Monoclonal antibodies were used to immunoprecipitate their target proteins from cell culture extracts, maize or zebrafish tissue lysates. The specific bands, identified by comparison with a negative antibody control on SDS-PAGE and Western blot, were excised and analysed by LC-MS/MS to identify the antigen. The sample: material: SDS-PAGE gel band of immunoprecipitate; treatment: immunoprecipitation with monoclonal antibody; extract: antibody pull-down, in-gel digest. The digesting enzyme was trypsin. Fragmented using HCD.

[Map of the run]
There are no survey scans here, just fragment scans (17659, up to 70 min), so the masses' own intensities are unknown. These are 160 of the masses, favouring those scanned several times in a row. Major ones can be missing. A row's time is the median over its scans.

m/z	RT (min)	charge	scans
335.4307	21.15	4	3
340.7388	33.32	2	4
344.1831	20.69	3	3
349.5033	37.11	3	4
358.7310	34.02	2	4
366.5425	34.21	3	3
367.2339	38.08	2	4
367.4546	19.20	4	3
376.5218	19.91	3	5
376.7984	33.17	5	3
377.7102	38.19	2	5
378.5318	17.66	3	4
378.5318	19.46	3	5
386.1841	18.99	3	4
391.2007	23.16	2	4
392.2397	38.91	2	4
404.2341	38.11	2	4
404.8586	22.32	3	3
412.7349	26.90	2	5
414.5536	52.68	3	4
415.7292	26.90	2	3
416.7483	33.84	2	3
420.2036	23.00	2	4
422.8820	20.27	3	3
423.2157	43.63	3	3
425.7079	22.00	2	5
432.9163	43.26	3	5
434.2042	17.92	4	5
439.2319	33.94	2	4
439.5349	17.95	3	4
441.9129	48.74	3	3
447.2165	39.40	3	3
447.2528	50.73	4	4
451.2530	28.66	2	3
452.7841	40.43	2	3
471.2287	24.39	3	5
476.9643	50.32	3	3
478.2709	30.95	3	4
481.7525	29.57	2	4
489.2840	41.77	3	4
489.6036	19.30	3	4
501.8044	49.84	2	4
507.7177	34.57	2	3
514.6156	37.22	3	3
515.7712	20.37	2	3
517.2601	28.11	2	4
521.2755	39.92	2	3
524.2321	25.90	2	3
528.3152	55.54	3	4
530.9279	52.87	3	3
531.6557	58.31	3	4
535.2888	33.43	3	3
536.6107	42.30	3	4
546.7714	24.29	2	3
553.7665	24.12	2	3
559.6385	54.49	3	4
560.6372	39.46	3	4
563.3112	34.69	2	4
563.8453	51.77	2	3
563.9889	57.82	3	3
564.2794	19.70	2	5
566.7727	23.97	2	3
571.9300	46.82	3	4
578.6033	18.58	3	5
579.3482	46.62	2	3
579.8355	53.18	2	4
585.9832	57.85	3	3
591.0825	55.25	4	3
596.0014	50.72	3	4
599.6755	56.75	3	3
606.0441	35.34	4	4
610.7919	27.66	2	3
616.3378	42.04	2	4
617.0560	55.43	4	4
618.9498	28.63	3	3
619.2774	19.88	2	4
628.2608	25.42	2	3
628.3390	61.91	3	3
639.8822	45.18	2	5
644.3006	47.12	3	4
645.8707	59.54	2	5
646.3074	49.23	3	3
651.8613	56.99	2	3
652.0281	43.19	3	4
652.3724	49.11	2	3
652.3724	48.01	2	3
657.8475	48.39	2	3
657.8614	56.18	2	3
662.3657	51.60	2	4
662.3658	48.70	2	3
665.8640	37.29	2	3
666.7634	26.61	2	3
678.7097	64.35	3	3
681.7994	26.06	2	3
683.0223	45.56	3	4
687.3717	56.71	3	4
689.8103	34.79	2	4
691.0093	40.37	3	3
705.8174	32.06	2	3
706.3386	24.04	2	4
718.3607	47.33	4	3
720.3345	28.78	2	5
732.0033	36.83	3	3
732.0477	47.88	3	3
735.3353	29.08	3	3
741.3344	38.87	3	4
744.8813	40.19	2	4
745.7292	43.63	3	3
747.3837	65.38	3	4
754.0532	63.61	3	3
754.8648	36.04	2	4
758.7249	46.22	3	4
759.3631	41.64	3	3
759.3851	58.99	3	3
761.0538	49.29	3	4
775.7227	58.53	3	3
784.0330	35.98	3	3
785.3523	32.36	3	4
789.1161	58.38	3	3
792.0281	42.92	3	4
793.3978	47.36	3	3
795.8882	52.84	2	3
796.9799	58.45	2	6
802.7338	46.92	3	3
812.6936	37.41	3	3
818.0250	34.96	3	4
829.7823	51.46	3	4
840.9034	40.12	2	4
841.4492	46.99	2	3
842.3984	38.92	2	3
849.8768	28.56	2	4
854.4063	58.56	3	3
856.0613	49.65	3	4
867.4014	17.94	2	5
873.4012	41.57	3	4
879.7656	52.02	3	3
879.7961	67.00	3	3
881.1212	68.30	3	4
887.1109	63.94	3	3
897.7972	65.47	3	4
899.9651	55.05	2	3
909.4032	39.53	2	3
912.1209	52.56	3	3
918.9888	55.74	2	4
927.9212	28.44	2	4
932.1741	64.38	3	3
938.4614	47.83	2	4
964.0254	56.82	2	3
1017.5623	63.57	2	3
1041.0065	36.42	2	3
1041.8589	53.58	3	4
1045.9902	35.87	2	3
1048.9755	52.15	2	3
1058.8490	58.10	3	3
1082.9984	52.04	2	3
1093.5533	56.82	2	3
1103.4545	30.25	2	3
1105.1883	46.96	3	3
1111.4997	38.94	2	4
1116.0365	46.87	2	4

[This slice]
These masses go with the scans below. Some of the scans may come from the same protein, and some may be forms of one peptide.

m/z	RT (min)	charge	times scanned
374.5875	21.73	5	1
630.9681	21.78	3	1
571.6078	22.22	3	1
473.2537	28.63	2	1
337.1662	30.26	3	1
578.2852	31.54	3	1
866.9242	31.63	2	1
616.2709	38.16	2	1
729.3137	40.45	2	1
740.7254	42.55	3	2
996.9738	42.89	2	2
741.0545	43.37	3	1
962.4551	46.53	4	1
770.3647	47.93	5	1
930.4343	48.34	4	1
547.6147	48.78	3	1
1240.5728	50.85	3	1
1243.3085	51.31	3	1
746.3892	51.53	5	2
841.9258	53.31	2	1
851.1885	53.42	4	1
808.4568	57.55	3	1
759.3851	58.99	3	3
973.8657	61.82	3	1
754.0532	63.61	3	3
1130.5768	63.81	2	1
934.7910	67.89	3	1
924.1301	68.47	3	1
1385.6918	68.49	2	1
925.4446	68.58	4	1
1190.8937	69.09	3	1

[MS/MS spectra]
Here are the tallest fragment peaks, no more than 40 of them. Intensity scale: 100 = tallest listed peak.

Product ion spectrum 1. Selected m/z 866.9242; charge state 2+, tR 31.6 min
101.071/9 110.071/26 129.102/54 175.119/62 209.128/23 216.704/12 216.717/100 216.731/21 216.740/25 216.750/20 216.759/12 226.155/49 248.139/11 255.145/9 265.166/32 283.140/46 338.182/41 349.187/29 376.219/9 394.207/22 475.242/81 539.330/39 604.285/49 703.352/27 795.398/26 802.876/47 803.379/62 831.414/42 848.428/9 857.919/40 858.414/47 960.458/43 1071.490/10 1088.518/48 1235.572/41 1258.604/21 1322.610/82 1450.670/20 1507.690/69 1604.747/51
Assigned peaks: y(1) +R at 175.119; y(2) +Y at 338.182; y(3) +H at 475.242; y(4) +E at 604.285; y(5) +V at 703.352; y(6) +Q at 831.414; y(7) +E at 960.458; y(8) +Q at 1088.518; y(9) +F at 1235.572; y(10) +S at 1322.610; y(11) +Q at 1450.670; y(12) +G at 1507.690; y(13) +P at 1604.747; y(13)^2 at 802.876; b(2) +KP at 226.155; b(11) at 1258.604; y(8)-NH3 at 1071.490; b(2)-NH3 at 209.128; b(3)-H2O at 265.166; b(4)-NH3 at 394.207; precursor-H2O^2 at 857.919; precursor-NH3^2 at 858.414; int(PGQ) at 283.140; Q immonium at 101.071; H immonium at 110.071; y(13)^2+i at 803.379
First choice: KPGQSFQEQVEHYR
Chance of being right: 99%
Also possible: none found
From: U2 snRNP-associated SURP motif-containing protein (U2SURP, O15042, Homo sapiens)

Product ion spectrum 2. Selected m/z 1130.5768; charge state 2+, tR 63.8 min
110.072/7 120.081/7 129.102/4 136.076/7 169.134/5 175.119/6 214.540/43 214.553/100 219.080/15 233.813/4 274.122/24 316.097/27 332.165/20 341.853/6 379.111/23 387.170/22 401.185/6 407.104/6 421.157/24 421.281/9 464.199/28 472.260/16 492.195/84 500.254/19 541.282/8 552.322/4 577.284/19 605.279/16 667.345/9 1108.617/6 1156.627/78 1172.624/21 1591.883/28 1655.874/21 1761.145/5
Assigned peaks: y(10) at 1156.627; y(15) at 1655.874; b(2) +IC(cam) at 274.122; b(3) +M(ox) at 421.157; b(4) +A at 492.195; b(5) +I at 605.279; y(1)-H2O at 129.102; y(15)-CH4SO at 1591.883; b(5)-CH4SO at 541.282; a(4) at 464.199; a(5) at 577.284; int(M(ox)AI) at 332.165; int(C(cam)M(ox)A) at 379.111; int(PAM(ox)A) at 387.170; int(IPPL) at 421.281; int(PAM(ox)AI) at 500.254; int(PPLIM) at 552.322; int(PPLIMD) at 667.345
First choice: IC(cam)M(ox)AIPAM(ox)AIPPLIMDTLEK
Chance of being right: 80%
Also possible: IC(cam)M(ox)AIPAMAIPPLIM(ox)DTLEK 10%
Localization is not certain.
From: Sideroflexin-3 (SFXN3, Q9BWM7, Homo sapiens)

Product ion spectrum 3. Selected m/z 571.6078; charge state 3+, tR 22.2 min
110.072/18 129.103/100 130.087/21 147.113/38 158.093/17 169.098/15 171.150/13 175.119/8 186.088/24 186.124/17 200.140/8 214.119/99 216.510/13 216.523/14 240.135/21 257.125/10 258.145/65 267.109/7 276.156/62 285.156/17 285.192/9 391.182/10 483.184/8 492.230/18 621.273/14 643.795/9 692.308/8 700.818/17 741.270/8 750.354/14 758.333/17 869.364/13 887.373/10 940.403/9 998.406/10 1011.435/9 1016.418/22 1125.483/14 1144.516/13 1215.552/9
Assigned peaks: y(1) +K at 147.113; y(2) +E at 276.156; y(3) +D at 391.182; y(4) +T at 492.230; y(5) +E at 621.273; y(6) +H at 758.333; y(7) +E at 887.373; y(8) +E at 1016.418; y(9) +K at 1144.516; y(10) +A at 1215.552; y(11)^2 +A at 643.795; y(12)^2 +N at 700.818; y(13)^2 +V at 750.354; b(3) +GGV at 214.119; y(1)-H2O at 129.103; y(1)-NH3 at 130.087; y(2)-H2O at 258.145; y(7)-H2O at 869.364; y(8)-H2O at 998.406; y(12)-NH3^2 at 692.308; a(3) at 186.124; int(NA-CO) at 158.093; int(NA) at 186.088; int(AK) at 200.140; int(NAA) at 257.125; int(EH) at 267.109; int(VNA) at 285.156; int(HETD) at 483.184; H immonium at 110.072
First choice: GGVVNAAKEEHETDEK
Chance of being right: 99%
Also possible: none found
From: U2 snRNP-associated SURP motif-containing protein (U2SURP, O15042, Homo sapiens)

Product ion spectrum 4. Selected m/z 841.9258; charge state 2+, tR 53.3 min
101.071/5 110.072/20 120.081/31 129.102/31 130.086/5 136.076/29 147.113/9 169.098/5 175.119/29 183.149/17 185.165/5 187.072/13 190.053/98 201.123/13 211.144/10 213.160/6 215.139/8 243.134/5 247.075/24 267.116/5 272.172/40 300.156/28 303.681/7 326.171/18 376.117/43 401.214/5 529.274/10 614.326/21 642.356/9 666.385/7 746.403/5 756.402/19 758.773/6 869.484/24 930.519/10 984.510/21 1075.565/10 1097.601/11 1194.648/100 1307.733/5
Assigned peaks: y(1) +R at 175.119; y(2) +P at 272.172; y(3) +E at 401.214; y(4) +Q at 529.274; y(5) +I at 642.356; y(6) +N at 756.402; y(7) +I at 869.484; y(8) +D at 984.510; y(9) +L at 1097.601; y(10) +P at 1194.648; y(11) +L at 1307.733; b(1) +(ac)-M(ox) at 190.053; b(2) +G at 247.075; b(3) +E at 376.117; int(LP-CO) at 183.149; int(GE) at 187.072; int(LP) at 211.144; int(EL-CO) at 215.139; int(EL) at 243.134; int(GEL) at 300.156; int(PLD) at 326.171; int(PLDINI) at 666.385; Q immonium at 101.071
First choice: (ac)-M(ox)GELPLDINIQEPR
Chance of being right: 99%
Also possible: none found
From: Sideroflexin-3 (SFXN3, Q9BWM7, Homo sapiens)

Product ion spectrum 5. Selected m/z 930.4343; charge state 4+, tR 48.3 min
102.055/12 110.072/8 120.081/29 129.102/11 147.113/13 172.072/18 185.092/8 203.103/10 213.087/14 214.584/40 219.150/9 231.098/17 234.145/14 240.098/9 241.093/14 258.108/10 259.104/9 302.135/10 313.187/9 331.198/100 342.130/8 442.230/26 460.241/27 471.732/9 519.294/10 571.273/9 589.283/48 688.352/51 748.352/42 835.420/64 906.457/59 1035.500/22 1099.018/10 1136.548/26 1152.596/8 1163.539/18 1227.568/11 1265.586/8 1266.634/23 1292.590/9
Assigned peaks: y(1) +K at 147.113; y(2) +S at 234.145; y(3) +P at 331.198; y(4) +E at 460.241; y(5) +E at 589.283; y(6) +V at 688.352; y(7) +F at 835.420; y(8) +A at 906.457; y(9) +E at 1035.500; y(10) +T at 1136.548; y(11) +E at 1265.586; b(2) +NG at 172.072; b(3) +S at 259.104; b(6) +FWR at 748.352; b(8)^2 +PP at 471.732; b(10) +PL at 1152.596; b(11) +N at 1266.634; b(19)^2 at 1099.018; b(20)^2 +E at 1163.539; b(21)^2 +Q at 1227.568; y(1)-H2O at 129.102; y(3)-H2O at 313.187; y(4)-H2O at 442.230; y(5)-H2O at 571.273; b(3)-H2O at 241.093; int(PS) at 185.092; int(ET-CO) at 203.103; int(ET-H2O) at 213.087; int(ET) at 231.098; int(EQ-H2O) at 240.098; int(EQ) at 258.108; int(TEA) at 302.135; int(PPPLN) at 519.294; E immonium at 102.055; H immonium at 110.072; F immonium at 120.081
First choice: NGSFWRPPPLNPYLHGM(ox)SEEQETEAFVEEPSK
Chance of being right: 99%
Also possible: none found
From: U2 snRNP-associated SURP motif-containing protein (U2SURP, O15042, Homo sapiens)

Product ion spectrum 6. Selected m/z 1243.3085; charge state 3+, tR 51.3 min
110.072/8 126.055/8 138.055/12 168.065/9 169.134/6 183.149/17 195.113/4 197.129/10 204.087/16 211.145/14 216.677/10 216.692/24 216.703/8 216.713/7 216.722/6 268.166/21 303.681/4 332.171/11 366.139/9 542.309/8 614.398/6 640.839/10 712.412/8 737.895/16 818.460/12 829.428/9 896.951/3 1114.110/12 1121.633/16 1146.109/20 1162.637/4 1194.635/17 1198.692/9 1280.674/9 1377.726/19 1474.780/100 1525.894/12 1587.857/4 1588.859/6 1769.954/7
Assigned peaks: y(7) at 829.428; y(12) at 1280.674; y(12)^2 at 640.839; y(13) +P at 1377.726; y(14) +P at 1474.780; y(14)^2 at 737.895; y(15) +L at 1587.857; b(3) +AVP at 268.166; b(7) at 712.412; b(11) at 1198.692; int(VP-CO) at 169.134; int(PI-CO) at 183.149; int(PP) at 195.113; int(VP) at 197.129; int(PI) at 211.145; int(PPH) at 332.171; int(PIPPH) at 542.309; H immonium at 110.072; y(15)+i at 1588.859
First choice: AVPIPPHPIYIPPSM(ox)M(ox)EHTLPPPPSGLPFNAQPR
Chance of being right: 60%
Also possible: another sequence or form 40%
From: U2 snRNP-associated SURP motif-containing protein (U2SURP, O15042, Homo sapiens), if the peptide is right

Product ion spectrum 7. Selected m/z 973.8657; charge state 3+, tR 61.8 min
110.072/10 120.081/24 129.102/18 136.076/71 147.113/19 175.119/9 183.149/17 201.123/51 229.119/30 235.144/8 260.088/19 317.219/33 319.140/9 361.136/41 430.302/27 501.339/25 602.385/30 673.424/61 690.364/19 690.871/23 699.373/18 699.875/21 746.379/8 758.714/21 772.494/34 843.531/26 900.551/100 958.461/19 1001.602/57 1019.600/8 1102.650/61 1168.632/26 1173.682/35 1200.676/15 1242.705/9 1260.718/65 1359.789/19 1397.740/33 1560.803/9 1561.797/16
Assigned peaks: y(1) +K at 147.113; y(3) +GL at 317.219; y(4) +L at 430.302; y(5) +A at 501.339; y(6) +T at 602.385; y(7) +A at 673.424; y(8) +V at 772.494; y(9) +A at 843.531; y(10) +G at 900.551; y(11) +T at 1001.602; y(12) +T at 1102.650; y(13) +A at 1173.682; y(14) +S at 1260.718; y(15) +V at 1359.789; b(3) +SGD at 260.088; b(4) +T at 361.136; b(11) at 1168.632; b(14) +GTA at 1397.740; b(14)^2 at 699.373; b(15) +Y at 1560.803; y(1)-H2O at 129.102; y(14)-H2O at 1242.705; b(14)-H2O^2 at 690.364; int(TV) at 201.123; Y immonium at 136.076; b(14)-H2O^2+i at 690.871; b(14)^2+i at 699.875; b(15)+i at 1561.797
First choice: SGDTPITVRQLGTAYVSATTGAVATALGLK
Chance of being right: 99%
Also possible: none found
From: Sideroflexin-3 (SFXN3, Q9BWM7, Homo sapiens)

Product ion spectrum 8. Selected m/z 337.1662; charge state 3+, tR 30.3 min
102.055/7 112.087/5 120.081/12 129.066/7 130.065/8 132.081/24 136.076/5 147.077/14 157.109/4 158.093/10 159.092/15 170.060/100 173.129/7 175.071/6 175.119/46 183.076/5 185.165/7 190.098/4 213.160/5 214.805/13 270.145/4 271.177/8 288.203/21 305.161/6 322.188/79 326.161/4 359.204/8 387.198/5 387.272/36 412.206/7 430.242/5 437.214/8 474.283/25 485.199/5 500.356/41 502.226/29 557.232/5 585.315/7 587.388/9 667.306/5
Assigned peaks: y(1) +R at 175.119; y(2) +F at 322.188; y(3) +D at 437.214; y(5) +TE at 667.306; y(6)^2 +R at 412.206; y(1)-H2O at 157.109; y(1)-NH3 at 158.093; y(2)-NH3 at 305.161; b(2)-NH3 at 326.161; int(RTE) at 387.198; int(RTED) at 502.226; E immonium at 102.055; R-NH3 immonium at 112.087; F immonium at 120.081; W immonium at 159.092
First choice: WRTEDFR
Chance of being right: 99%
Also possible: none found
From: U2 snRNP-associated SURP motif-containing protein (U2SURP, O15042, Homo sapiens)

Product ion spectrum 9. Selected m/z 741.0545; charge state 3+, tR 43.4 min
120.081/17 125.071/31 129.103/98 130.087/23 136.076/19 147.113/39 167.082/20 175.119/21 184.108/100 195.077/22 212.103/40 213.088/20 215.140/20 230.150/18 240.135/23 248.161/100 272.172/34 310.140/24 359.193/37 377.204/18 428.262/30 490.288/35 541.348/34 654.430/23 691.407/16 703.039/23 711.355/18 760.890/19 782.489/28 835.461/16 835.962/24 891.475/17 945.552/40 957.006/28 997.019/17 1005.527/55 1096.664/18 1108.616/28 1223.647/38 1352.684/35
Assigned peaks: y(1) +K at 147.113; y(2) +T at 248.161; y(3) +E at 377.204; y(4) +I at 490.288; y(10) at 1096.664; y(12)^2 +ER at 691.407; y(15)^2 +SSN at 835.461; y(17)^2 +N(deam)Q at 957.006; y(18)^2 +P at 1005.527; y(19)^3 +P at 703.039; b(2) +NP at 212.103; y(1)-H2O at 129.103; y(1)-NH3 at 130.087; y(2)-H2O at 230.150; y(3)-H2O at 359.193; y(18)-NH3^2 at 997.019; b(2)-NH3 at 195.077; a(2) at 184.108; int(PN(deam)) at 213.088; int(PPN(deam)) at 310.140; y(15)^2+i at 835.962
First choice: NPPN(deam)QSSNERPPSLLVIETK
Chance of being right: 45%
Also possible: NPPNQSSN(deam)ERPPSLLVIETK 30%; NPPNQ(deam)SSNERPPSLLVIETK 10%
Localization is not certain.
From: U2 snRNP-associated SURP motif-containing protein (U2SURP, O15042, Homo sapiens)

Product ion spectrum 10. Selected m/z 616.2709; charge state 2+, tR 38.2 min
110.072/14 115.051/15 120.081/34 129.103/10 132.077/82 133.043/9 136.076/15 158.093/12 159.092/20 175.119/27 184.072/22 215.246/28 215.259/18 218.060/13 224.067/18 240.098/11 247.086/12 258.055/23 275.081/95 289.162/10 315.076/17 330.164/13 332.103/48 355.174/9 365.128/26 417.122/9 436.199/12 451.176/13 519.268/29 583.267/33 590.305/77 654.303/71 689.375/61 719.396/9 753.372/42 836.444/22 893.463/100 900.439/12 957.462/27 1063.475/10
Assigned peaks: y(1) +R at 175.119; y(2) +N at 289.162; y(3) +M(ox) at 436.199; y(4) +F at 583.267; y(5) +A at 654.303; y(6) +V at 753.372; y(7) +F at 900.439; y(8) +G at 957.462; b(2) +NC(cam) at 275.081; b(3) +G at 332.103; y(1)-NH3 at 158.093; y(4)-CH4SO at 519.268; y(5)-CH4SO at 590.305; y(6)-CH4SO at 689.375; y(7)-CH4SO at 836.444; y(8)-CH4SO at 893.463; b(2)-NH3 at 258.055; b(3)-NH3 at 315.076; a(2) at 247.086; int(C(cam)G) at 218.060; int(C(cam)GF) at 365.128; F immonium at 120.081; C(cam) immonium at 133.043
First choice: NC(cam)GFVAFM(ox)NR
Chance of being right: 99%
Also possible: none found
From: U2 snRNP-associated SURP motif-containing protein (U2SURP, O15042, Homo sapiens)

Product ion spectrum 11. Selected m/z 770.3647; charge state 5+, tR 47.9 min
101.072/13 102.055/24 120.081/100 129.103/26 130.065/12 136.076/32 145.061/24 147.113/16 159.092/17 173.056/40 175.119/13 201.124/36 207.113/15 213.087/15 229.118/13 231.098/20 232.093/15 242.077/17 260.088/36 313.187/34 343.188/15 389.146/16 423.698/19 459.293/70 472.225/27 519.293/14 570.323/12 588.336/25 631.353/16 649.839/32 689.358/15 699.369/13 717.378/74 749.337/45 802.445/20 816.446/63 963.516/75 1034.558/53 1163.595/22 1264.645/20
Assigned peaks: y(1) +K at 147.113; y(4) +PSK at 459.293; y(5) +E at 588.336; y(6) +E at 717.378; y(7) +V at 816.446; y(8) +F at 963.516; y(9) +A at 1034.558; y(10) +E at 1163.595; y(11) +T at 1264.645; b(2) +N(deam)G at 173.056; b(3) +S at 260.088; b(6) +FWR at 749.337; b(7)^2 +P at 423.698; b(8)^2 +P at 472.225; y(1)-H2O at 129.103; y(5)-H2O at 570.323; y(6)-H2O at 699.369; b(3)-H2O at 242.077; b(4)-H2O at 389.146; a(2) at 145.061; a(3) at 232.093; int(VE-CO) at 201.124; int(ET-H2O) at 213.087; int(VE) at 229.118; int(ET) at 231.098; int(PSK) at 313.187; int(WR) at 343.188; int(PPPLN) at 519.293; Q immonium at 101.072; E immonium at 102.055; F immonium at 120.081; Y immonium at 136.076; W immonium at 159.092
First choice: N(deam)GSFWRPPPLNPYLHGM(ox)SEEQETEAFVEEPSKK
Chance of being right: 85%
Also possible: another sequence or form 15%
From: U2 snRNP-associated SURP motif-containing protein (U2SURP, O15042, Homo sapiens)

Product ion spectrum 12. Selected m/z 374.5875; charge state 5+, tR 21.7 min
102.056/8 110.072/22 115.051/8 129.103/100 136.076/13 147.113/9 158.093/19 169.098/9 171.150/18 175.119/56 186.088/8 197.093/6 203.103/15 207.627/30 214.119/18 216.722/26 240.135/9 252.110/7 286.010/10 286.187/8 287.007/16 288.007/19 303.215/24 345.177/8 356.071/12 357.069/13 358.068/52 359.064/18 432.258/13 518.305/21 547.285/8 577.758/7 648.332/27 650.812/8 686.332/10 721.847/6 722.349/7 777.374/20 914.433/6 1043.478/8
Against scan 3, this peptide measures about 156.10 Da heavier. The peaks in common include scan 3's b(3). Moved by the same mass: that scan's y(1) to 303.215 (y(2) here), y(2) to 432.258 (y(3) here), y(3) to 547.285 (y(4) here), y(4) to 648.332 (y(5) here), y(5) to 777.374 (y(6) here).
Assigned peaks: y(1) +R at 175.119; y(2) +K at 303.215; y(3) +E at 432.258; y(4) +D at 547.285; y(5) +T at 648.332; y(6) +E at 777.374; y(7) +H at 914.433; y(8) +E at 1043.478; y(10)^2 +KE at 650.812; y(11)^2 +A at 686.332; y(12)^2 +A at 721.847; b(2) +GG at 115.051; b(3) +V at 214.119; y(1)-NH3 at 158.093; y(2)-NH3 at 286.187; y(3)-H2O^2 at 207.627; y(9)-H2O^2 at 577.758; int(NA) at 186.088; E immonium at 102.056; H immonium at 110.072; y(12)^2+i at 722.349
First choice: GGVVNAAKEEHETDEKR
Chance of being right: 99%
Also possible: none found
From: U2 snRNP-associated SURP motif-containing protein (U2SURP, O15042, Homo sapiens)

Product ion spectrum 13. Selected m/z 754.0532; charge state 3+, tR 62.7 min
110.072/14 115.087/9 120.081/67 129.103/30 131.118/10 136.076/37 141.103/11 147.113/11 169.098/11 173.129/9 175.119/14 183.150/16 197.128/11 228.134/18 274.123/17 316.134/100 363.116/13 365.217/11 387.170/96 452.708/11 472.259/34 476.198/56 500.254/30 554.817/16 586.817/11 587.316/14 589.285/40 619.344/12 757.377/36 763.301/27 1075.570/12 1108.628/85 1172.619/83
Assigned peaks: y(1) +K at 147.113; y(9) at 1075.570; y(10) +P at 1172.619; y(10)^2 at 586.817; b(2) +IC(cam) at 274.123; b(4) +MA at 476.198; b(5) +I at 589.285; b(7) +PA at 757.377; y(1)-H2O at 129.103; y(10)-CH4SO at 1108.628; y(10)-CH4SO^2 at 554.817; int(PAM(ox)) at 316.134; int(C(cam)MA) at 363.116; int(PAM(ox)A) at 387.170; int(PAM(ox)AI) at 500.254; y(10)^2+i at 587.316
First choice: IC(cam)MAIPAM(ox)AIPPLIM(ox)DTLEK
Chance of being right: 90%
Also possible: none found
From: Sideroflexin-3 (SFXN3, Q9BWM7, Homo sapiens)

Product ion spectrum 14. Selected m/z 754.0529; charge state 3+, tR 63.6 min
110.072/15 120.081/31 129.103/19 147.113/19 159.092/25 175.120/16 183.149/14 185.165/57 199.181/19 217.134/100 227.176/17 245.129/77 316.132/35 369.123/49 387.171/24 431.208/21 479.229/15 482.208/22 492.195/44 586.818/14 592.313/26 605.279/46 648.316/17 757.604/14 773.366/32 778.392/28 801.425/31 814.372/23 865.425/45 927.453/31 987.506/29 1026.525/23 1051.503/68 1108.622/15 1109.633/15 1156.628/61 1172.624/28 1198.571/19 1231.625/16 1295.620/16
The same precursor as scan 13. A modification may sit on another residue here, which would move the fragments between the two sites. Recurring here: that scan's y(1), y(10) and y(10)^2.
Assigned peaks: y(1) +K at 147.113; y(10) at 1172.624; y(10)^2 at 586.818; b(4) at 492.195; b(5) +I at 605.279; b(7) +PA at 773.366; y(1)-H2O at 129.103; y(10)-CH4SO at 1108.622; y(10)-CH4SO+i at 1109.633
First choice: IC(cam)M(ox)AIPAMAIPPLIM(ox)DTLEK
Chance of being right: 90%
Also possible: none found
From: Sideroflexin-3 (SFXN3, Q9BWM7, Homo sapiens)

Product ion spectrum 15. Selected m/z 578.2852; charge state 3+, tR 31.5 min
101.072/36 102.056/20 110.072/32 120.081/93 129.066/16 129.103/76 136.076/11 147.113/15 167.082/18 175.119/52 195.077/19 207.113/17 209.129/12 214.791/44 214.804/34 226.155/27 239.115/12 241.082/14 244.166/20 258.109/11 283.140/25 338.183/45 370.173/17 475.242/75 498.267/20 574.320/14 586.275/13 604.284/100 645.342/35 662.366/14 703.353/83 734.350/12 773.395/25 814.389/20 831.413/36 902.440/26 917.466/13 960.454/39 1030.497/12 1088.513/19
The same neutral mass as scan 1, at another charge and at about the same time. The peaks in common include scan 1's y(1), y(2), y(3), y(4), y(5), y(6), y(7) and y(8).
Assigned peaks: y(1) +R at 175.119; y(2) +Y at 338.183; y(3) +H at 475.242; y(4) +E at 604.284; y(5) +V at 703.353; y(6) +Q at 831.413; y(7) +E at 960.454; y(8) +Q at 1088.513; b(2) +KP at 226.155; b(5) +GQS at 498.267; b(6) +F at 645.342; b(7) +Q at 773.395; b(8) +E at 902.440; b(9) +Q at 1030.497; y(4)-H2O at 586.275; y(6)-NH3 at 814.389; b(2)-NH3 at 209.129; int(QE) at 258.109; int(PGQ) at 283.140; int(PGQS) at 370.173; Q immonium at 101.072; E immonium at 102.056; H immonium at 110.072; F immonium at 120.081; Y immonium at 136.076
First choice: KPGQSFQEQVEHYR
Chance of being right: 99%
Also possible: none found
From: U2 snRNP-associated SURP motif-containing protein (U2SURP, O15042, Homo sapiens)

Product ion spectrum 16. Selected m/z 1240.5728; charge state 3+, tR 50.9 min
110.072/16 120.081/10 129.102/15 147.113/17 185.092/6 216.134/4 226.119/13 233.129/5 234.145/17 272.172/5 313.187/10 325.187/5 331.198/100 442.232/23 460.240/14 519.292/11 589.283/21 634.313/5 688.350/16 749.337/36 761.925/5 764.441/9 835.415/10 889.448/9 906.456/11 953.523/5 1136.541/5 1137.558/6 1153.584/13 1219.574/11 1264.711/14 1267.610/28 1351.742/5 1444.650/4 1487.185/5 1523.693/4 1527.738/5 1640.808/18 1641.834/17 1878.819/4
Relative to scan 5, this peptide measures about 0.99 Da heavier. Recurring here: that scan's y(2), y(3), y(4), y(5), y(6), y(7), y(8) and y(10). Moved by the same mass: scan 5's b(6) to 749.337, b(10) to 1153.584, b(11) to 1267.610.
Assigned peaks: y(1) +K at 147.113; y(2) +S at 234.145; y(3) +P at 331.198; y(4) +E at 460.240; y(5) +E at 589.283; y(6) +V at 688.350; y(7) +F at 835.415; y(8) +A at 906.456; y(10) +TE at 1136.541; b(6) at 749.337; b(10) at 1153.584; b(11) +N at 1267.610; b(11)^2 at 634.313; b(13) +PY at 1527.738; b(14) +L at 1640.808; b(15)^2 +H at 889.448; y(1)-H2O at 129.102; y(2)-H2O at 216.134; y(3)-H2O at 313.187; y(4)-H2O at 442.232; y(17)-CH4SO at 1878.819; int(PS) at 185.092; int(PLN) at 325.187; int(PPPLN) at 519.292; H immonium at 110.072; F immonium at 120.081
First choice: N(deam)GSFWRPPPLNPYLHGM(ox)SEEQETEAFVEEPSK
Chance of being right: 85%
Also possible: another sequence or form 15%
From: U2 snRNP-associated SURP motif-containing protein (U2SURP, O15042, Homo sapiens)

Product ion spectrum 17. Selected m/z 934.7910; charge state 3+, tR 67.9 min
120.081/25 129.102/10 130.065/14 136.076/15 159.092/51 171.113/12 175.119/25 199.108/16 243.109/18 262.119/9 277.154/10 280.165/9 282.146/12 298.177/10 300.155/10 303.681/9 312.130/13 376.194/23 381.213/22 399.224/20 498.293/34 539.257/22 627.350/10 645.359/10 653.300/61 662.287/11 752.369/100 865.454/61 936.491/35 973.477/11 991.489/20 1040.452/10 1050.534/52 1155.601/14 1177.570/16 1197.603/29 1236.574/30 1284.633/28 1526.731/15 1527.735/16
Assigned peaks: y(1) +R at 175.119; y(3) +SN at 376.194; y(4) +Y at 539.257; y(5) +N at 653.300; y(6) +V at 752.369; y(7) +I at 865.454; y(8) +A at 936.491; y(9) +N at 1050.534; y(10) +F at 1197.603; y(11) +S at 1284.633; y(13) +NQ at 1526.731; b(2) +TP at 199.108; b(3) +T at 300.155; b(4) +V at 399.224; b(5) +V at 498.293; b(6) +F at 645.359; b(8) +W(diox)Q at 991.489; b(9) +W at 1177.570; b(3)-H2O at 282.146; b(4)-H2O at 381.213; b(6)-H2O at 627.350; b(8)-H2O at 973.477; a(2) at 171.113; int(NQ) at 243.109; int(FN) at 262.119; int(PTV-H2O) at 280.165; int(PTV) at 298.177; F immonium at 120.081; Y immonium at 136.076; W immonium at 159.092; y(13)+i at 1527.735
First choice: TPTVVFW(diox)QWVNQSFNAIVNYSNR
Chance of being right: 85%
Also possible: another sequence or form 15%
From: Sideroflexin-3 (SFXN3, Q9BWM7, Homo sapiens)

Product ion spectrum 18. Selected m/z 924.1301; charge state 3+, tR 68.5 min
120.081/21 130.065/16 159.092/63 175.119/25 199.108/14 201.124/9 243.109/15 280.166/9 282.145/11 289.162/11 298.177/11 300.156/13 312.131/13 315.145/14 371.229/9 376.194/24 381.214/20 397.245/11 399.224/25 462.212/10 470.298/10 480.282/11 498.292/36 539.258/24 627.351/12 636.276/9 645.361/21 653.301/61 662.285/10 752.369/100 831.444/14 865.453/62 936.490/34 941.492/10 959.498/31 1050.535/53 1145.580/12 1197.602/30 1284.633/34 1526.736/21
Against scan 17, the neutral mass is about 31.98 Da lighter. Recurring here: that scan's y(5), y(6), y(7), y(8), y(9), y(10), y(11) and y(13). Moved by the same mass: that scan's b(8) to 959.498, b(9) to 1145.580.
Assigned peaks: y(1) +R at 175.119; y(2) +N at 289.162; y(3) +S at 376.194; y(4) +Y at 539.258; y(5) +N at 653.301; y(6) +V at 752.369; y(7) +I at 865.453; y(8) +A at 936.490; y(9) +N at 1050.535; y(10) +F at 1197.602; y(11) +S at 1284.633; y(13) +NQ at 1526.736; b(2) +TP at 199.108; b(3) +T at 300.156; b(4) +V at 399.224; b(5) +V at 498.292; b(6) +F at 645.361; b(7) +W at 831.444; b(8) +Q at 959.498; b(9) +W at 1145.580; y(5)-NH3 at 636.276; b(3)-H2O at 282.145; b(4)-H2O at 381.214; b(5)-H2O at 480.282; b(6)-H2O at 627.351; b(8)-H2O at 941.492; a(4) at 371.229; a(5) at 470.298; int(TV) at 201.124; int(NQ) at 243.109; int(PTV-H2O) at 280.166; int(PTV) at 298.177; int(WQ) at 315.145; int(PTVV) at 397.245; int(FWQ) at 462.212; F immonium at 120.081; W immonium at 159.092
First choice: TPTVVFWQWVNQSFNAIVNYSNR
Chance of being right: 99%
Also possible: none found
From: Sideroflexin-3 (SFXN3, Q9BWM7, Homo sapiens)

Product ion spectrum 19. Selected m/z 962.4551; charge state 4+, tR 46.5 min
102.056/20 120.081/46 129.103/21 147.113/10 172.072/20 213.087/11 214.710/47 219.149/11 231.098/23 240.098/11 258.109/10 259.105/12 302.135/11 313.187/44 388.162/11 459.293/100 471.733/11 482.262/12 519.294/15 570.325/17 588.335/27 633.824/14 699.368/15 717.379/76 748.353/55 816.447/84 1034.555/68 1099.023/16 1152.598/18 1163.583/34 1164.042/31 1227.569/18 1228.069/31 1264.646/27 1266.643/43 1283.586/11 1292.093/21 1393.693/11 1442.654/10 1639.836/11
Relative to scan 11, this peptide measures about 1.00 Da lighter. The peaks in common include that scan's y(1), y(4), y(5), y(6), y(7), y(9) and y(11). Shifted by that mass, divided by the ion's charge: that scan's b(6) to 748.353, b(8)^2 to 471.733.
Assigned peaks: y(1) +K at 147.113; y(4) +PSK at 459.293; y(5) +E at 588.335; y(6) +E at 717.379; y(7) +V at 816.447; y(8)^2 +F at 482.262; y(9) +A at 1034.555; y(11) +TE at 1264.646; y(12) +E at 1393.693; b(2) +NG at 172.072; b(3) +S at 259.105; b(6) +FWR at 748.353; b(8)^2 +PP at 471.733; b(10) +PL at 1152.598; b(11) +N at 1266.643; b(11)^2 at 633.824; b(14) +PYL at 1639.836; b(19)^2 at 1099.023; b(21)^2 +EQ at 1227.569; b(22)^2 +E at 1292.093; b(25)^2 +TEA at 1442.654; y(1)-H2O at 129.103; y(5)-H2O at 570.325; y(6)-H2O at 699.368; b(4)-H2O at 388.162; b(22)-NH3^2 at 1283.586; int(ET-H2O) at 213.087; int(ET) at 231.098; int(EQ-H2O) at 240.098; int(EQ) at 258.109; int(TEA) at 302.135; int(PSK) at 313.187; int(PPPLN) at 519.294; E immonium at 102.056; F immonium at 120.081; b(21)^2+i at 1228.069
First choice: NGSFWRPPPLNPYLHGM(ox)SEEQETEAFVEEPSKK
Chance of being right: 98%
Also possible: none found
From: U2 snRNP-associated SURP motif-containing protein (U2SURP, O15042, Homo sapiens)

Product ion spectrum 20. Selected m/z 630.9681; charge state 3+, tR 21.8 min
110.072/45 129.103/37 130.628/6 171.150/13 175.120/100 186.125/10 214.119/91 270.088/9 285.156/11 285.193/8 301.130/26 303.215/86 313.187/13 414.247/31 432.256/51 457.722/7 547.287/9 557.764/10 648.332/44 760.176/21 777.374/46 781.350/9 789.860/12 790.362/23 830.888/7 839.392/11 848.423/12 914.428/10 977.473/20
Compared with scan 12, this peptide measures about 21.98 Da heavier. Recurring here: scan 12's b(3), y(1), y(2), y(3), y(4), y(5), y(6) and y(7).
Assigned peaks: y(1) +R at 175.120; y(2) +K at 303.215; y(3) +E at 432.256; y(4) +D at 547.287; y(5) +T at 648.332; y(6) +E at 777.374; y(7) +H at 914.428; y(7)^2 at 457.722; y(13)^2 at 789.860; y(14)^2 +V at 839.392; b(3) +GGV at 214.119; b(4) +V at 313.187; b(9) at 848.423; b(10) +E at 977.473; b(11)^2 +H at 557.764; y(3)-H2O at 414.247; y(13)-NH3^2 at 781.350; y(14)-NH3^2 at 830.888; a(3) at 186.125; a(4) at 285.193; int(VNA) at 285.156; H immonium at 110.072; y(13)^2+i at 790.362
First choice: GGVVNAAKEEHETDEKR plus a sodium ion in place of a proton (+21.982 Da), site not determined
Chance of being right: 90%
Also possible: none found
From: U2 snRNP-associated SURP motif-containing protein (U2SURP, O15042, Homo sapiens)

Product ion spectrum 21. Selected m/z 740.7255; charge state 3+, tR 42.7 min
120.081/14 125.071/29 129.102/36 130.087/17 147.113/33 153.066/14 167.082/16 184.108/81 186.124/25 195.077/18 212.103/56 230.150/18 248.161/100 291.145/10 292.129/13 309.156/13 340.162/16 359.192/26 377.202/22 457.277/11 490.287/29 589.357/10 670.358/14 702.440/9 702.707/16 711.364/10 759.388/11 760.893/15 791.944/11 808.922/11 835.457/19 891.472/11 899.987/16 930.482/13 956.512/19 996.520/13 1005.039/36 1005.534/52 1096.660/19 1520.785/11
Assigned peaks: y(1) +K at 147.113; y(2) +T at 248.161; y(3) +E at 377.202; y(4) +I at 490.287; y(5) +V at 589.357; y(6) +L at 702.440; y(10) at 1096.660; y(14)^2 at 791.944; y(15)^2 +S at 835.457; y(17)^2 +NQ at 956.512; y(18)^2 +P at 1005.039; y(18)^3 at 670.358; y(19)^3 +P at 702.707; b(2) +NP at 212.103; b(3) +P at 309.156; y(1)-H2O at 129.102; y(1)-NH3 at 130.087; y(2)-H2O at 230.150; y(3)-H2O at 359.192; y(18)-NH3^2 at 996.520; b(2)-NH3 at 195.077; b(3)-H2O at 291.145; b(3)-NH3 at 292.129; a(2) at 184.108; int(PNQ) at 340.162; y(18)^2+i at 1005.534
First choice: NPPNQSSNERPPSLLVIETK
Chance of being right: 99%
Also possible: none found
From: U2 snRNP-associated SURP motif-containing protein (U2SURP, O15042, Homo sapiens)

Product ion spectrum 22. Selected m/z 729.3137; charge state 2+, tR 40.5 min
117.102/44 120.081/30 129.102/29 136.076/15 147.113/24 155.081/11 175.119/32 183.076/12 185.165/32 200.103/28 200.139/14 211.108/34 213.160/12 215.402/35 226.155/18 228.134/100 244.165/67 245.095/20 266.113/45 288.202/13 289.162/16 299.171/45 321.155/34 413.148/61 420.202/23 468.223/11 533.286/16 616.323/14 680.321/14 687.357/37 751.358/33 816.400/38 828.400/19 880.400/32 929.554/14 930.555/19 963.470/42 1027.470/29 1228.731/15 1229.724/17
Assigned peaks: y(1) +R at 175.119; y(2) +N at 289.162; y(3) +M at 420.202; y(4) +I at 533.286; y(5) +M(ox) at 680.321; y(6) +A at 751.358; y(7) +E at 880.400; y(8) +F at 1027.470; y(5)-CH4SO at 616.323; y(6)-CH4SO at 687.357; y(7)-CH4SO at 816.400; y(8)-CH4SO at 963.470; b(3)-H2O at 266.113; b(4)-H2O at 413.148; F immonium at 120.081
First choice: EGPM(ox)FEAM(ox)IMNR
Chance of being right: 99%
Also possible: none found
From: U2 snRNP-associated SURP motif-containing protein (U2SURP, O15042, Homo sapiens)

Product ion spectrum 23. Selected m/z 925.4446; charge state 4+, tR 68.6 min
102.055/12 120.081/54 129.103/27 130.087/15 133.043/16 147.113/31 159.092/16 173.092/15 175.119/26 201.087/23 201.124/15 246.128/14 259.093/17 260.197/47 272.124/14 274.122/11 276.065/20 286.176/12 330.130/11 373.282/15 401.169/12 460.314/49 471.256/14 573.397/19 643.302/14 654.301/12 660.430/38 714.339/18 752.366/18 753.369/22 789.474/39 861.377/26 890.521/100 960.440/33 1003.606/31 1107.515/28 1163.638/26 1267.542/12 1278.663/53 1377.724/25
Assigned peaks: y(1) +K at 147.113; y(2) +L at 260.197; y(3) +I at 373.282; y(4) +S at 460.314; y(5) +L at 573.397; y(6) +S at 660.430; y(7) +E at 789.474; y(8) +T at 890.521; y(9) +I at 1003.606; y(10) +C(cam) at 1163.638; y(11) +D at 1278.663; y(12) +V at 1377.724; b(4) at 471.256; b(6) +GD at 643.302; b(7) +A at 714.339; b(8) +M(ox) at 861.377; b(9) +V at 960.440; b(10) +F at 1107.515; b(11) +C(cam) at 1267.542; y(1)-H2O at 129.103; y(1)-NH3 at 130.087; int(AE-CO) at 173.092; int(AE) at 201.087; int(SL) at 201.124; int(C(cam)L-CO) at 246.128; int(EE) at 259.093; int(AEA) at 272.124; int(C(cam)L) at 274.122; int(DC(cam)) at 276.065; int(AEE) at 330.130; int(DIGD) at 401.169; E immonium at 102.055; F immonium at 120.081; C(cam) immonium at 133.043
First choice: KNDIGDAM(ox)VFC(cam)LNNAEAAEEIVDC(cam)ITESLSILK
Chance of being right: 99%
Also possible: none found
From: U2 snRNP-associated SURP motif-containing protein (U2SURP, O15042, Homo sapiens)

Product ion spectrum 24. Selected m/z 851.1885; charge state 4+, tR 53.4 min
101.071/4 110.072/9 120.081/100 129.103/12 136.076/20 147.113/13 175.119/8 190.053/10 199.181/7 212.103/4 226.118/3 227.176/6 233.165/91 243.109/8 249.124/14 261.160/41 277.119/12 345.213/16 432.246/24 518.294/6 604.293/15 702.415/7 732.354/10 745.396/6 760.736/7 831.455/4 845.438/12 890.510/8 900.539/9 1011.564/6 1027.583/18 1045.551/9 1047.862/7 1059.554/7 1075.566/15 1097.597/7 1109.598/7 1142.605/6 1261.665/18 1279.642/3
Assigned peaks: y(1) +K at 147.113; y(3) +PT at 345.213; y(4) +S at 432.246; y(6) +GD at 604.293; y(7) +Q at 732.354; y(8) +L at 845.438; y(10) +SI at 1045.551; y(17)^2 at 1059.554; y(21)^2 at 1261.665; y(26)^3 at 1047.862; b(2) +FL at 261.160; y(1)-H2O at 129.103; a(2) at 233.165; int(IL-CO) at 199.181; int(IL) at 227.176; int(NQ) at 243.109; int(FE-CO) at 249.124; int(FE) at 277.119; Q immonium at 101.071; H immonium at 110.072; F immonium at 120.081; Y immonium at 136.076
First choice: FLFENQTPAHVYYRWKLYSILQGDSPTK
Chance of being right: 90%
Also possible: none found
From: U2 snRNP-associated SURP motif-containing protein (U2SURP, O15042, Homo sapiens)

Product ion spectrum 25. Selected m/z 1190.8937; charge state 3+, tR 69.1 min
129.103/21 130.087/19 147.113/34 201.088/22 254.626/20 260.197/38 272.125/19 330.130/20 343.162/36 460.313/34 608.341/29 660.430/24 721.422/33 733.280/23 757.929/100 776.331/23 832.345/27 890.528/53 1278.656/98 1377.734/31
Compared with scan 23, the neutral mass is about 128.09 Da lighter. Recurring here: scan 23's y(1), y(2), y(4), y(6), y(8), y(11) and y(12). Moved by the same mass: that scan's b(4) to 343.162 (b(3) here), b(8) to 733.280 (b(7) here), b(9) to 832.345 (b(8) here).
Assigned peaks: y(1) +K at 147.113; y(2) +L at 260.197; y(4) +SI at 460.313; y(6) +SL at 660.430; y(8) +TE at 890.528; y(11) +DC(cam)I at 1278.656; y(12) +V at 1377.734; b(3) +NDI at 343.162; b(7) at 733.280; b(8) +V at 832.345; y(1)-H2O at 129.103; y(1)-NH3 at 130.087; int(AE) at 201.088; int(AEA) at 272.125; int(AEE) at 330.130
First choice: NDIGDAM(ox)VFC(cam)LNNAEAAEEIVDC(cam)ITESLSILK
Chance of being right: 90%
Also possible: none found
From: U2 snRNP-associated SURP motif-containing protein (U2SURP, O15042, Homo sapiens)

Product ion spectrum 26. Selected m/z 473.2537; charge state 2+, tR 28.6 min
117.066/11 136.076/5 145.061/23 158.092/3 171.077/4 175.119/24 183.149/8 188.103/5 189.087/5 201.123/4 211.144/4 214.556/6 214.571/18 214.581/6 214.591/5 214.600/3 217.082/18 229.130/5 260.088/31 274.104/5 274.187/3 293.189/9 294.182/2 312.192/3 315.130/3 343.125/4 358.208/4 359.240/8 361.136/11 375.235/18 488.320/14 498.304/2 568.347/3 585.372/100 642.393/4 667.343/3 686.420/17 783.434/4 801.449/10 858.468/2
Assigned peaks: y(1) +R at 175.119; y(2) +V at 274.187; y(3) +T at 375.235; y(4) +I at 488.320; y(5) +P at 585.372; y(5)^2 at 293.189; y(6) +T at 686.420; y(7) +D at 801.449; y(8) +G at 858.468; b(2) +SG at 145.061; b(3) +D at 260.088; b(4) +T at 361.136; y(1)-NH3 at 158.092; y(3)-NH3 at 358.208; y(5)-NH3 at 568.347; y(7)-H2O at 783.434; b(4)-H2O at 343.125; a(2) at 117.066; int(PI-CO) at 183.149; int(DT-CO) at 189.087; int(TV) at 201.123; int(PI) at 211.144; int(DT) at 217.082; int(GDT) at 274.104; int(TPI-H2O) at 294.182; int(TPI) at 312.192
First choice: SGDTPITVR
Chance of being right: 99%
Also possible: none found
From: Sideroflexin-3 (SFXN3, Q9BWM7, Homo sapiens)

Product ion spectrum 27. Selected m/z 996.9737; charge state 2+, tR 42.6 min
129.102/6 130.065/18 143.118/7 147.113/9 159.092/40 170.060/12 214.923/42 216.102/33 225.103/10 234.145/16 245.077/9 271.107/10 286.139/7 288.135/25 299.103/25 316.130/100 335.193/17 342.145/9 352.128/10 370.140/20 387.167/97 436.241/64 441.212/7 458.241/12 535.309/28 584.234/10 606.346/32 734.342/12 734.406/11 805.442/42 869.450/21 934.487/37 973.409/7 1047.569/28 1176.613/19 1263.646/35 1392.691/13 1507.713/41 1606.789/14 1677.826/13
Assigned peaks: y(1) +K at 147.113; y(2) +S at 234.145; y(3) +T at 335.193; y(4) +T at 436.241; y(5) +V at 535.309; y(6) +A at 606.346; y(7) +Q at 734.406; y(8) +A at 805.442; y(9) +E at 934.487; y(10) +L at 1047.569; y(11) +E at 1176.613; y(12) +S at 1263.646; y(13) +E at 1392.691; y(14) +D at 1507.713; y(15) +V at 1606.789; y(16) +A at 1677.826; b(2) +WE at 316.130; b(3) +A at 387.167; y(1)-H2O at 129.102; a(2) at 288.135; int(DE) at 245.077; int(AVD) at 286.139; W immonium at 159.092
First choice: WEAVDESELEAQAVTTSK
Chance of being right: 99%
Also possible: none found
From: U2 snRNP-associated SURP motif-containing protein (U2SURP, O15042, Homo sapiens)

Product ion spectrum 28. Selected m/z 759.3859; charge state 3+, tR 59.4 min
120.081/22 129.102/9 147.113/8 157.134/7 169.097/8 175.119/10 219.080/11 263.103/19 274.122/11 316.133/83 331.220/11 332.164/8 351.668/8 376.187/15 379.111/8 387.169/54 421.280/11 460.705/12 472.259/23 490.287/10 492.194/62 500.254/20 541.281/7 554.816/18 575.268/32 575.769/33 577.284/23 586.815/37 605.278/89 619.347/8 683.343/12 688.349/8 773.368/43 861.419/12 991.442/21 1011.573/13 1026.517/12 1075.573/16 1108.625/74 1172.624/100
Assigned peaks: y(1) +K at 147.113; y(4) +TLE at 490.287; y(9) at 1075.573; y(10) +P at 1172.624; y(10)^2 at 586.815; b(2) +IC(cam) at 274.122; b(9) at 991.442; y(1)-H2O at 129.102; y(6)-CH4SO at 688.349; y(9)-CH4SO at 1011.573; y(10)-CH4SO at 1108.625; y(10)-CH4SO^2 at 554.816; int(IPPL) at 421.280; int(PPLIM(ox)D) at 683.343
First choice: IC(cam)MAIPAM(diox)AIPPLIM(ox)DTLEK
Chance of being right: 20%
Also possible: IC(cam)M(diox)AIPAMAIPPLIM(ox)DTLEK 20%; another sequence or form 60%
Localization is not certain.
From: Sideroflexin-3 (SFXN3, Q9BWM7, Homo sapiens), if the peptide is right

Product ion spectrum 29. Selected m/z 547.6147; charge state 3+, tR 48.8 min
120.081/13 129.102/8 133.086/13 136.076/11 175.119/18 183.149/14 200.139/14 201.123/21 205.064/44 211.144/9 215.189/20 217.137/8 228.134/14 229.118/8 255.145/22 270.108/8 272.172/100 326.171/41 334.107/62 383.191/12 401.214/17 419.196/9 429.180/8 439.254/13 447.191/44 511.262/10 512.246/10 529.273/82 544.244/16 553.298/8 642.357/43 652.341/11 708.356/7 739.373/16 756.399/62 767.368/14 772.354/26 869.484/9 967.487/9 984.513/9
Against scan 4, the neutral mass is about 42.01 Da lighter. The peaks in common include scan 4's y(1), y(2), y(3), y(4), y(5), y(6), y(7) and y(8). Shifted by that mass: that scan's b(2) to 205.064, b(3) to 334.107.
Assigned peaks: y(1) +R at 175.119; y(2) +P at 272.172; y(3) +E at 401.214; y(4) +Q at 529.273; y(5) +I at 642.357; y(6) +N at 756.399; y(7) +I at 869.484; y(8) +D at 984.513; b(2) +M(ox)G at 205.064; b(3) +E at 334.107; b(4) +L at 447.191; b(5) +P at 544.244; b(7) +LD at 772.354; y(2)-NH3 at 255.145; y(4)-H2O at 511.262; y(4)-NH3 at 512.246; y(6)-NH3 at 739.373; y(8)-NH3 at 967.487; b(3)-CH4SO at 270.108; b(4)-CH4SO at 383.191; b(4)-H2O at 429.180; b(7)-CH4SO at 708.356; a(4) at 419.196; int(LP-CO) at 183.149; int(IN-CO) at 200.139; int(LD-CO) at 201.123; int(LP) at 211.144; int(IN) at 228.134; int(LD) at 229.118; int(PLD) at 326.171; int(LPLD) at 439.254; int(PLDIN) at 553.298
First choice: M(ox)GELPLDINIQEPR
Chance of being right: 99%
Also possible: none found
From: Sideroflexin-3 (SFXN3, Q9BWM7, Homo sapiens)

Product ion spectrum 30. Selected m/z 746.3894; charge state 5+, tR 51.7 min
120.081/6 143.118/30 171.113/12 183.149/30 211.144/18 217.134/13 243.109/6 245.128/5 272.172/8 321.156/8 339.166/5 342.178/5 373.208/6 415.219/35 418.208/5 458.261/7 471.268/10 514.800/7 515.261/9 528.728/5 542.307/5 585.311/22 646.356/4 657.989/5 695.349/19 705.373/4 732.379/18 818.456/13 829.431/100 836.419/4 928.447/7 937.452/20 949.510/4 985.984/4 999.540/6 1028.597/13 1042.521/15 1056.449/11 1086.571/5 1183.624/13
Assigned peaks: y(2) +PR at 272.172; y(4) +AQ at 471.268; y(5) +N at 585.311; y(6) +F at 732.379; y(7) +P at 829.431; y(7)^2 at 415.219; y(9) +GL at 999.540; y(10) +S at 1086.571; y(11) +P at 1183.624; b(2) +AV at 171.113; y(19)-H2O^2 at 1042.521; a(2) at 143.118; int(PI-CO) at 183.149; int(PI) at 211.144; int(PF-CO) at 217.134; int(PF) at 245.128; int(PPSG) at 339.166; int(PIPPH) at 542.307; int(PPHPIY) at 705.373; F immonium at 120.081
First choice: AVPIPPHPIYIPPSM(ox)M(ox)EHTLPPPPSGLPFNAQPR
Chance of being right: 90%
Also possible: none found
From: U2 snRNP-associated SURP motif-containing protein (U2SURP, O15042, Homo sapiens)

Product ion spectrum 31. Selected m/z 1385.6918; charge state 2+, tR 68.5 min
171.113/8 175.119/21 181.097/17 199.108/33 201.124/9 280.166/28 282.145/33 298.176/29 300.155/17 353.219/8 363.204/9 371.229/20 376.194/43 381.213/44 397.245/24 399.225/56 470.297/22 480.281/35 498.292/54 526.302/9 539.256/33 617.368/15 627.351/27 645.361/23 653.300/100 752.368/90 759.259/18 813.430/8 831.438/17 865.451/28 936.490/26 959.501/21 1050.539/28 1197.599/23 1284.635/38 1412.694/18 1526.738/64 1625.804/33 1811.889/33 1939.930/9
The same neutral mass as scan 18, at another charge and at about the same time. The peaks in common include scan 18's y(5), y(6), y(7), y(8), y(9), y(10), y(11) and y(13).
Assigned peaks: y(1) +R at 175.119; y(3) +SN at 376.194; y(4) +Y at 539.256; y(5) +N at 653.300; y(6) +V at 752.368; y(7) +I at 865.451; y(8) +A at 936.490; y(9) +N at 1050.539; y(10) +F at 1197.599; y(11) +S at 1284.635; y(12) +Q at 1412.694; y(13) +N at 1526.738; y(14) +V at 1625.804; y(15) +W at 1811.889; y(16) +Q at 1939.930; b(2) +TP at 199.108; b(3) +T at 300.155; b(4) +V at 399.225; b(5) +V at 498.292; b(6) +F at 645.361; b(7) +W at 831.438; b(8) +Q at 959.501; b(2)-H2O at 181.097; b(3)-H2O at 282.145; b(4)-H2O at 381.213; b(5)-H2O at 480.281; b(6)-H2O at 627.351; b(7)-H2O at 813.430; a(2) at 171.113; a(4) at 371.229; a(5) at 470.297; a(6) at 617.368; int(TV) at 201.124; int(PTV-H2O) at 280.166; int(PTV) at 298.176; int(PTVV) at 397.245
First choice: TPTVVFWQWVNQSFNAIVNYSNR
Chance of being right: 99%
Also possible: none found
From: Sideroflexin-3 (SFXN3, Q9BWM7, Homo sapiens)

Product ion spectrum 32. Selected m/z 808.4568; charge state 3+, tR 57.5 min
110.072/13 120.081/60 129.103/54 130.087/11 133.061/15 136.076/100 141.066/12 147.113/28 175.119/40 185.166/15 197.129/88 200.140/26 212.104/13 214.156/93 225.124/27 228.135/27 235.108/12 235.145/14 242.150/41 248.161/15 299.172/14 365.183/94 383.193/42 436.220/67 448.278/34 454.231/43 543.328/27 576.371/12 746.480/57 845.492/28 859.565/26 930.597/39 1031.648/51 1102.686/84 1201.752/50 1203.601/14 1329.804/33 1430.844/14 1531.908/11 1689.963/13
Assigned peaks: y(1) +K at 147.113; y(2) +T at 248.161; y(4) +SL at 448.278; y(5) +K at 576.371; y(7) +GL at 746.480; y(8) +L at 859.565; y(9) +A at 930.597; y(10) +T at 1031.648; y(11) +A at 1102.686; y(12) +V at 1201.752; y(14) +GA at 1329.804; y(16) +TT at 1531.908; y(18) +SA at 1689.963; y(18)^2 at 845.492; b(2) +QL at 242.150; b(3) +G at 299.172; y(1)-H2O at 129.103; y(1)-NH3 at 130.087; y(11)-NH3^2 at 543.328; b(2)-NH3 at 225.124; b(4)-NH3 at 383.193; b(5)-NH3 at 454.231; b(13)-H2O at 1203.601; a(2) at 214.156; int(GAV) at 228.135; int(AY) at 235.108; Y immonium at 136.076
First choice: QLGTAYVSATTGAVATALGLKSLTK as its M+1 isotope
Chance of being right: 99%
Also possible: none found
From: Sideroflexin-3 (SFXN3, Q9BWM7, Homo sapiens)

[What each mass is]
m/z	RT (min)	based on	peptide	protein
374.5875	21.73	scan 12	GGVVNAAKEEHETDEKR	U2SURP
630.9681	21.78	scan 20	GGVVNAAKEEHETDEKR with a sodium ion in place of a proton (+21.982 Da) (unlocalised)	U2SURP
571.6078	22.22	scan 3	GGVVNAAKEEHETDEK	U2SURP
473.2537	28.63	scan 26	SGDTPITVR	SFXN3
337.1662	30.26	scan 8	WRTEDFR	U2SURP
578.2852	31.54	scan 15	KPGQSFQEQVEHYR	U2SURP
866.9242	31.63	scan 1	KPGQSFQEQVEHYR	U2SURP
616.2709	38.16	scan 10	NC(cam)GFVAFM(ox)NR	U2SURP
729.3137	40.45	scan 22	EGPM(ox)FEAM(ox)IMNR	U2SURP
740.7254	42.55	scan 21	NPPNQSSNERPPSLLVIETK	U2SURP
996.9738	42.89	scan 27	WEAVDESELEAQAVTTSK	U2SURP
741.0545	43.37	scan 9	NPPN(deam)QSSNERPPSLLVIETK (site uncertain)	U2SURP
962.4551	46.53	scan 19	NGSFWRPPPLNPYLHGM(ox)SEEQETEAFVEEPSKK	U2SURP
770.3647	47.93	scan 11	N(deam)GSFWRPPPLNPYLHGM(ox)SEEQETEAFVEEPSKK	U2SURP
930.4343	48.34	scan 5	NGSFWRPPPLNPYLHGM(ox)SEEQETEAFVEEPSK	U2SURP
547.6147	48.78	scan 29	M(ox)GELPLDINIQEPR	SFXN3
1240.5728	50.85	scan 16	N(deam)GSFWRPPPLNPYLHGM(ox)SEEQETEAFVEEPSK	U2SURP
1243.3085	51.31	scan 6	AVPIPPHPIYIPPSM(ox)M(ox)EHTLPPPPSGLPFNAQPR (uncertain)	U2SURP, if the peptide is right
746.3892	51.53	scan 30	AVPIPPHPIYIPPSM(ox)M(ox)EHTLPPPPSGLPFNAQPR	U2SURP
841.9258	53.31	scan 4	(ac)-M(ox)GELPLDINIQEPR	SFXN3
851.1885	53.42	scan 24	FLFENQTPAHVYYRWKLYSILQGDSPTK	U2SURP
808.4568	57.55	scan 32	QLGTAYVSATTGAVATALGLKSLTK as its M+1 isotope	SFXN3
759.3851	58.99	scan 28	IC(cam)MAIPAM(diox)AIPPLIM(ox)DTLEK (only a guess)	SFXN3, if the peptide is right
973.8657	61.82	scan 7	SGDTPITVRQLGTAYVSATTGAVATALGLK	SFXN3
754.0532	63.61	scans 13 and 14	IC(cam)MAIPAM(ox)AIPPLIM(ox)DTLEK	SFXN3
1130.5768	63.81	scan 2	IC(cam)M(ox)AIPAM(ox)AIPPLIMDTLEK (site uncertain)	SFXN3
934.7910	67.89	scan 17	TPTVVFW(diox)QWVNQSFNAIVNYSNR	SFXN3
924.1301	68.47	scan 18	TPTVVFWQWVNQSFNAIVNYSNR	SFXN3
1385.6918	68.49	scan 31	TPTVVFWQWVNQSFNAIVNYSNR	SFXN3
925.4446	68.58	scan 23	KNDIGDAM(ox)VFC(cam)LNNAEAAEEIVDC(cam)ITESLSILK	U2SURP
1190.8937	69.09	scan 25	NDIGDAM(ox)VFC(cam)LNNAEAAEEIVDC(cam)ITESLSILK	U2SURP

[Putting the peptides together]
- Scans 1, 3, 5, 8, 9, 10, 11, 12, 15, 16, 19, 20, 21, 22, 23, 24, 25, 27 and 30: 14 peptides of U2 snRNP-associated SURP motif-containing protein (U2SURP, O15042, Homo sapiens). These scans cover residues 138-154, 169-188, 319-328, 355-388, 441-452, 461-495, 499-531, 553-585, 761-778 and 866-879 of its 1029 residues. Scan 6 may belong here too.
- Scans 2, 4, 7, 13, 14, 17, 18, 26, 29, 31 and 32: 6 peptides of Sideroflexin-3 (SFXN3, Q9BWM7, Homo sapiens). These scans cover residues 1-14, 113-169 and 233-252 of its 321 residues. Scan 28 may belong here too.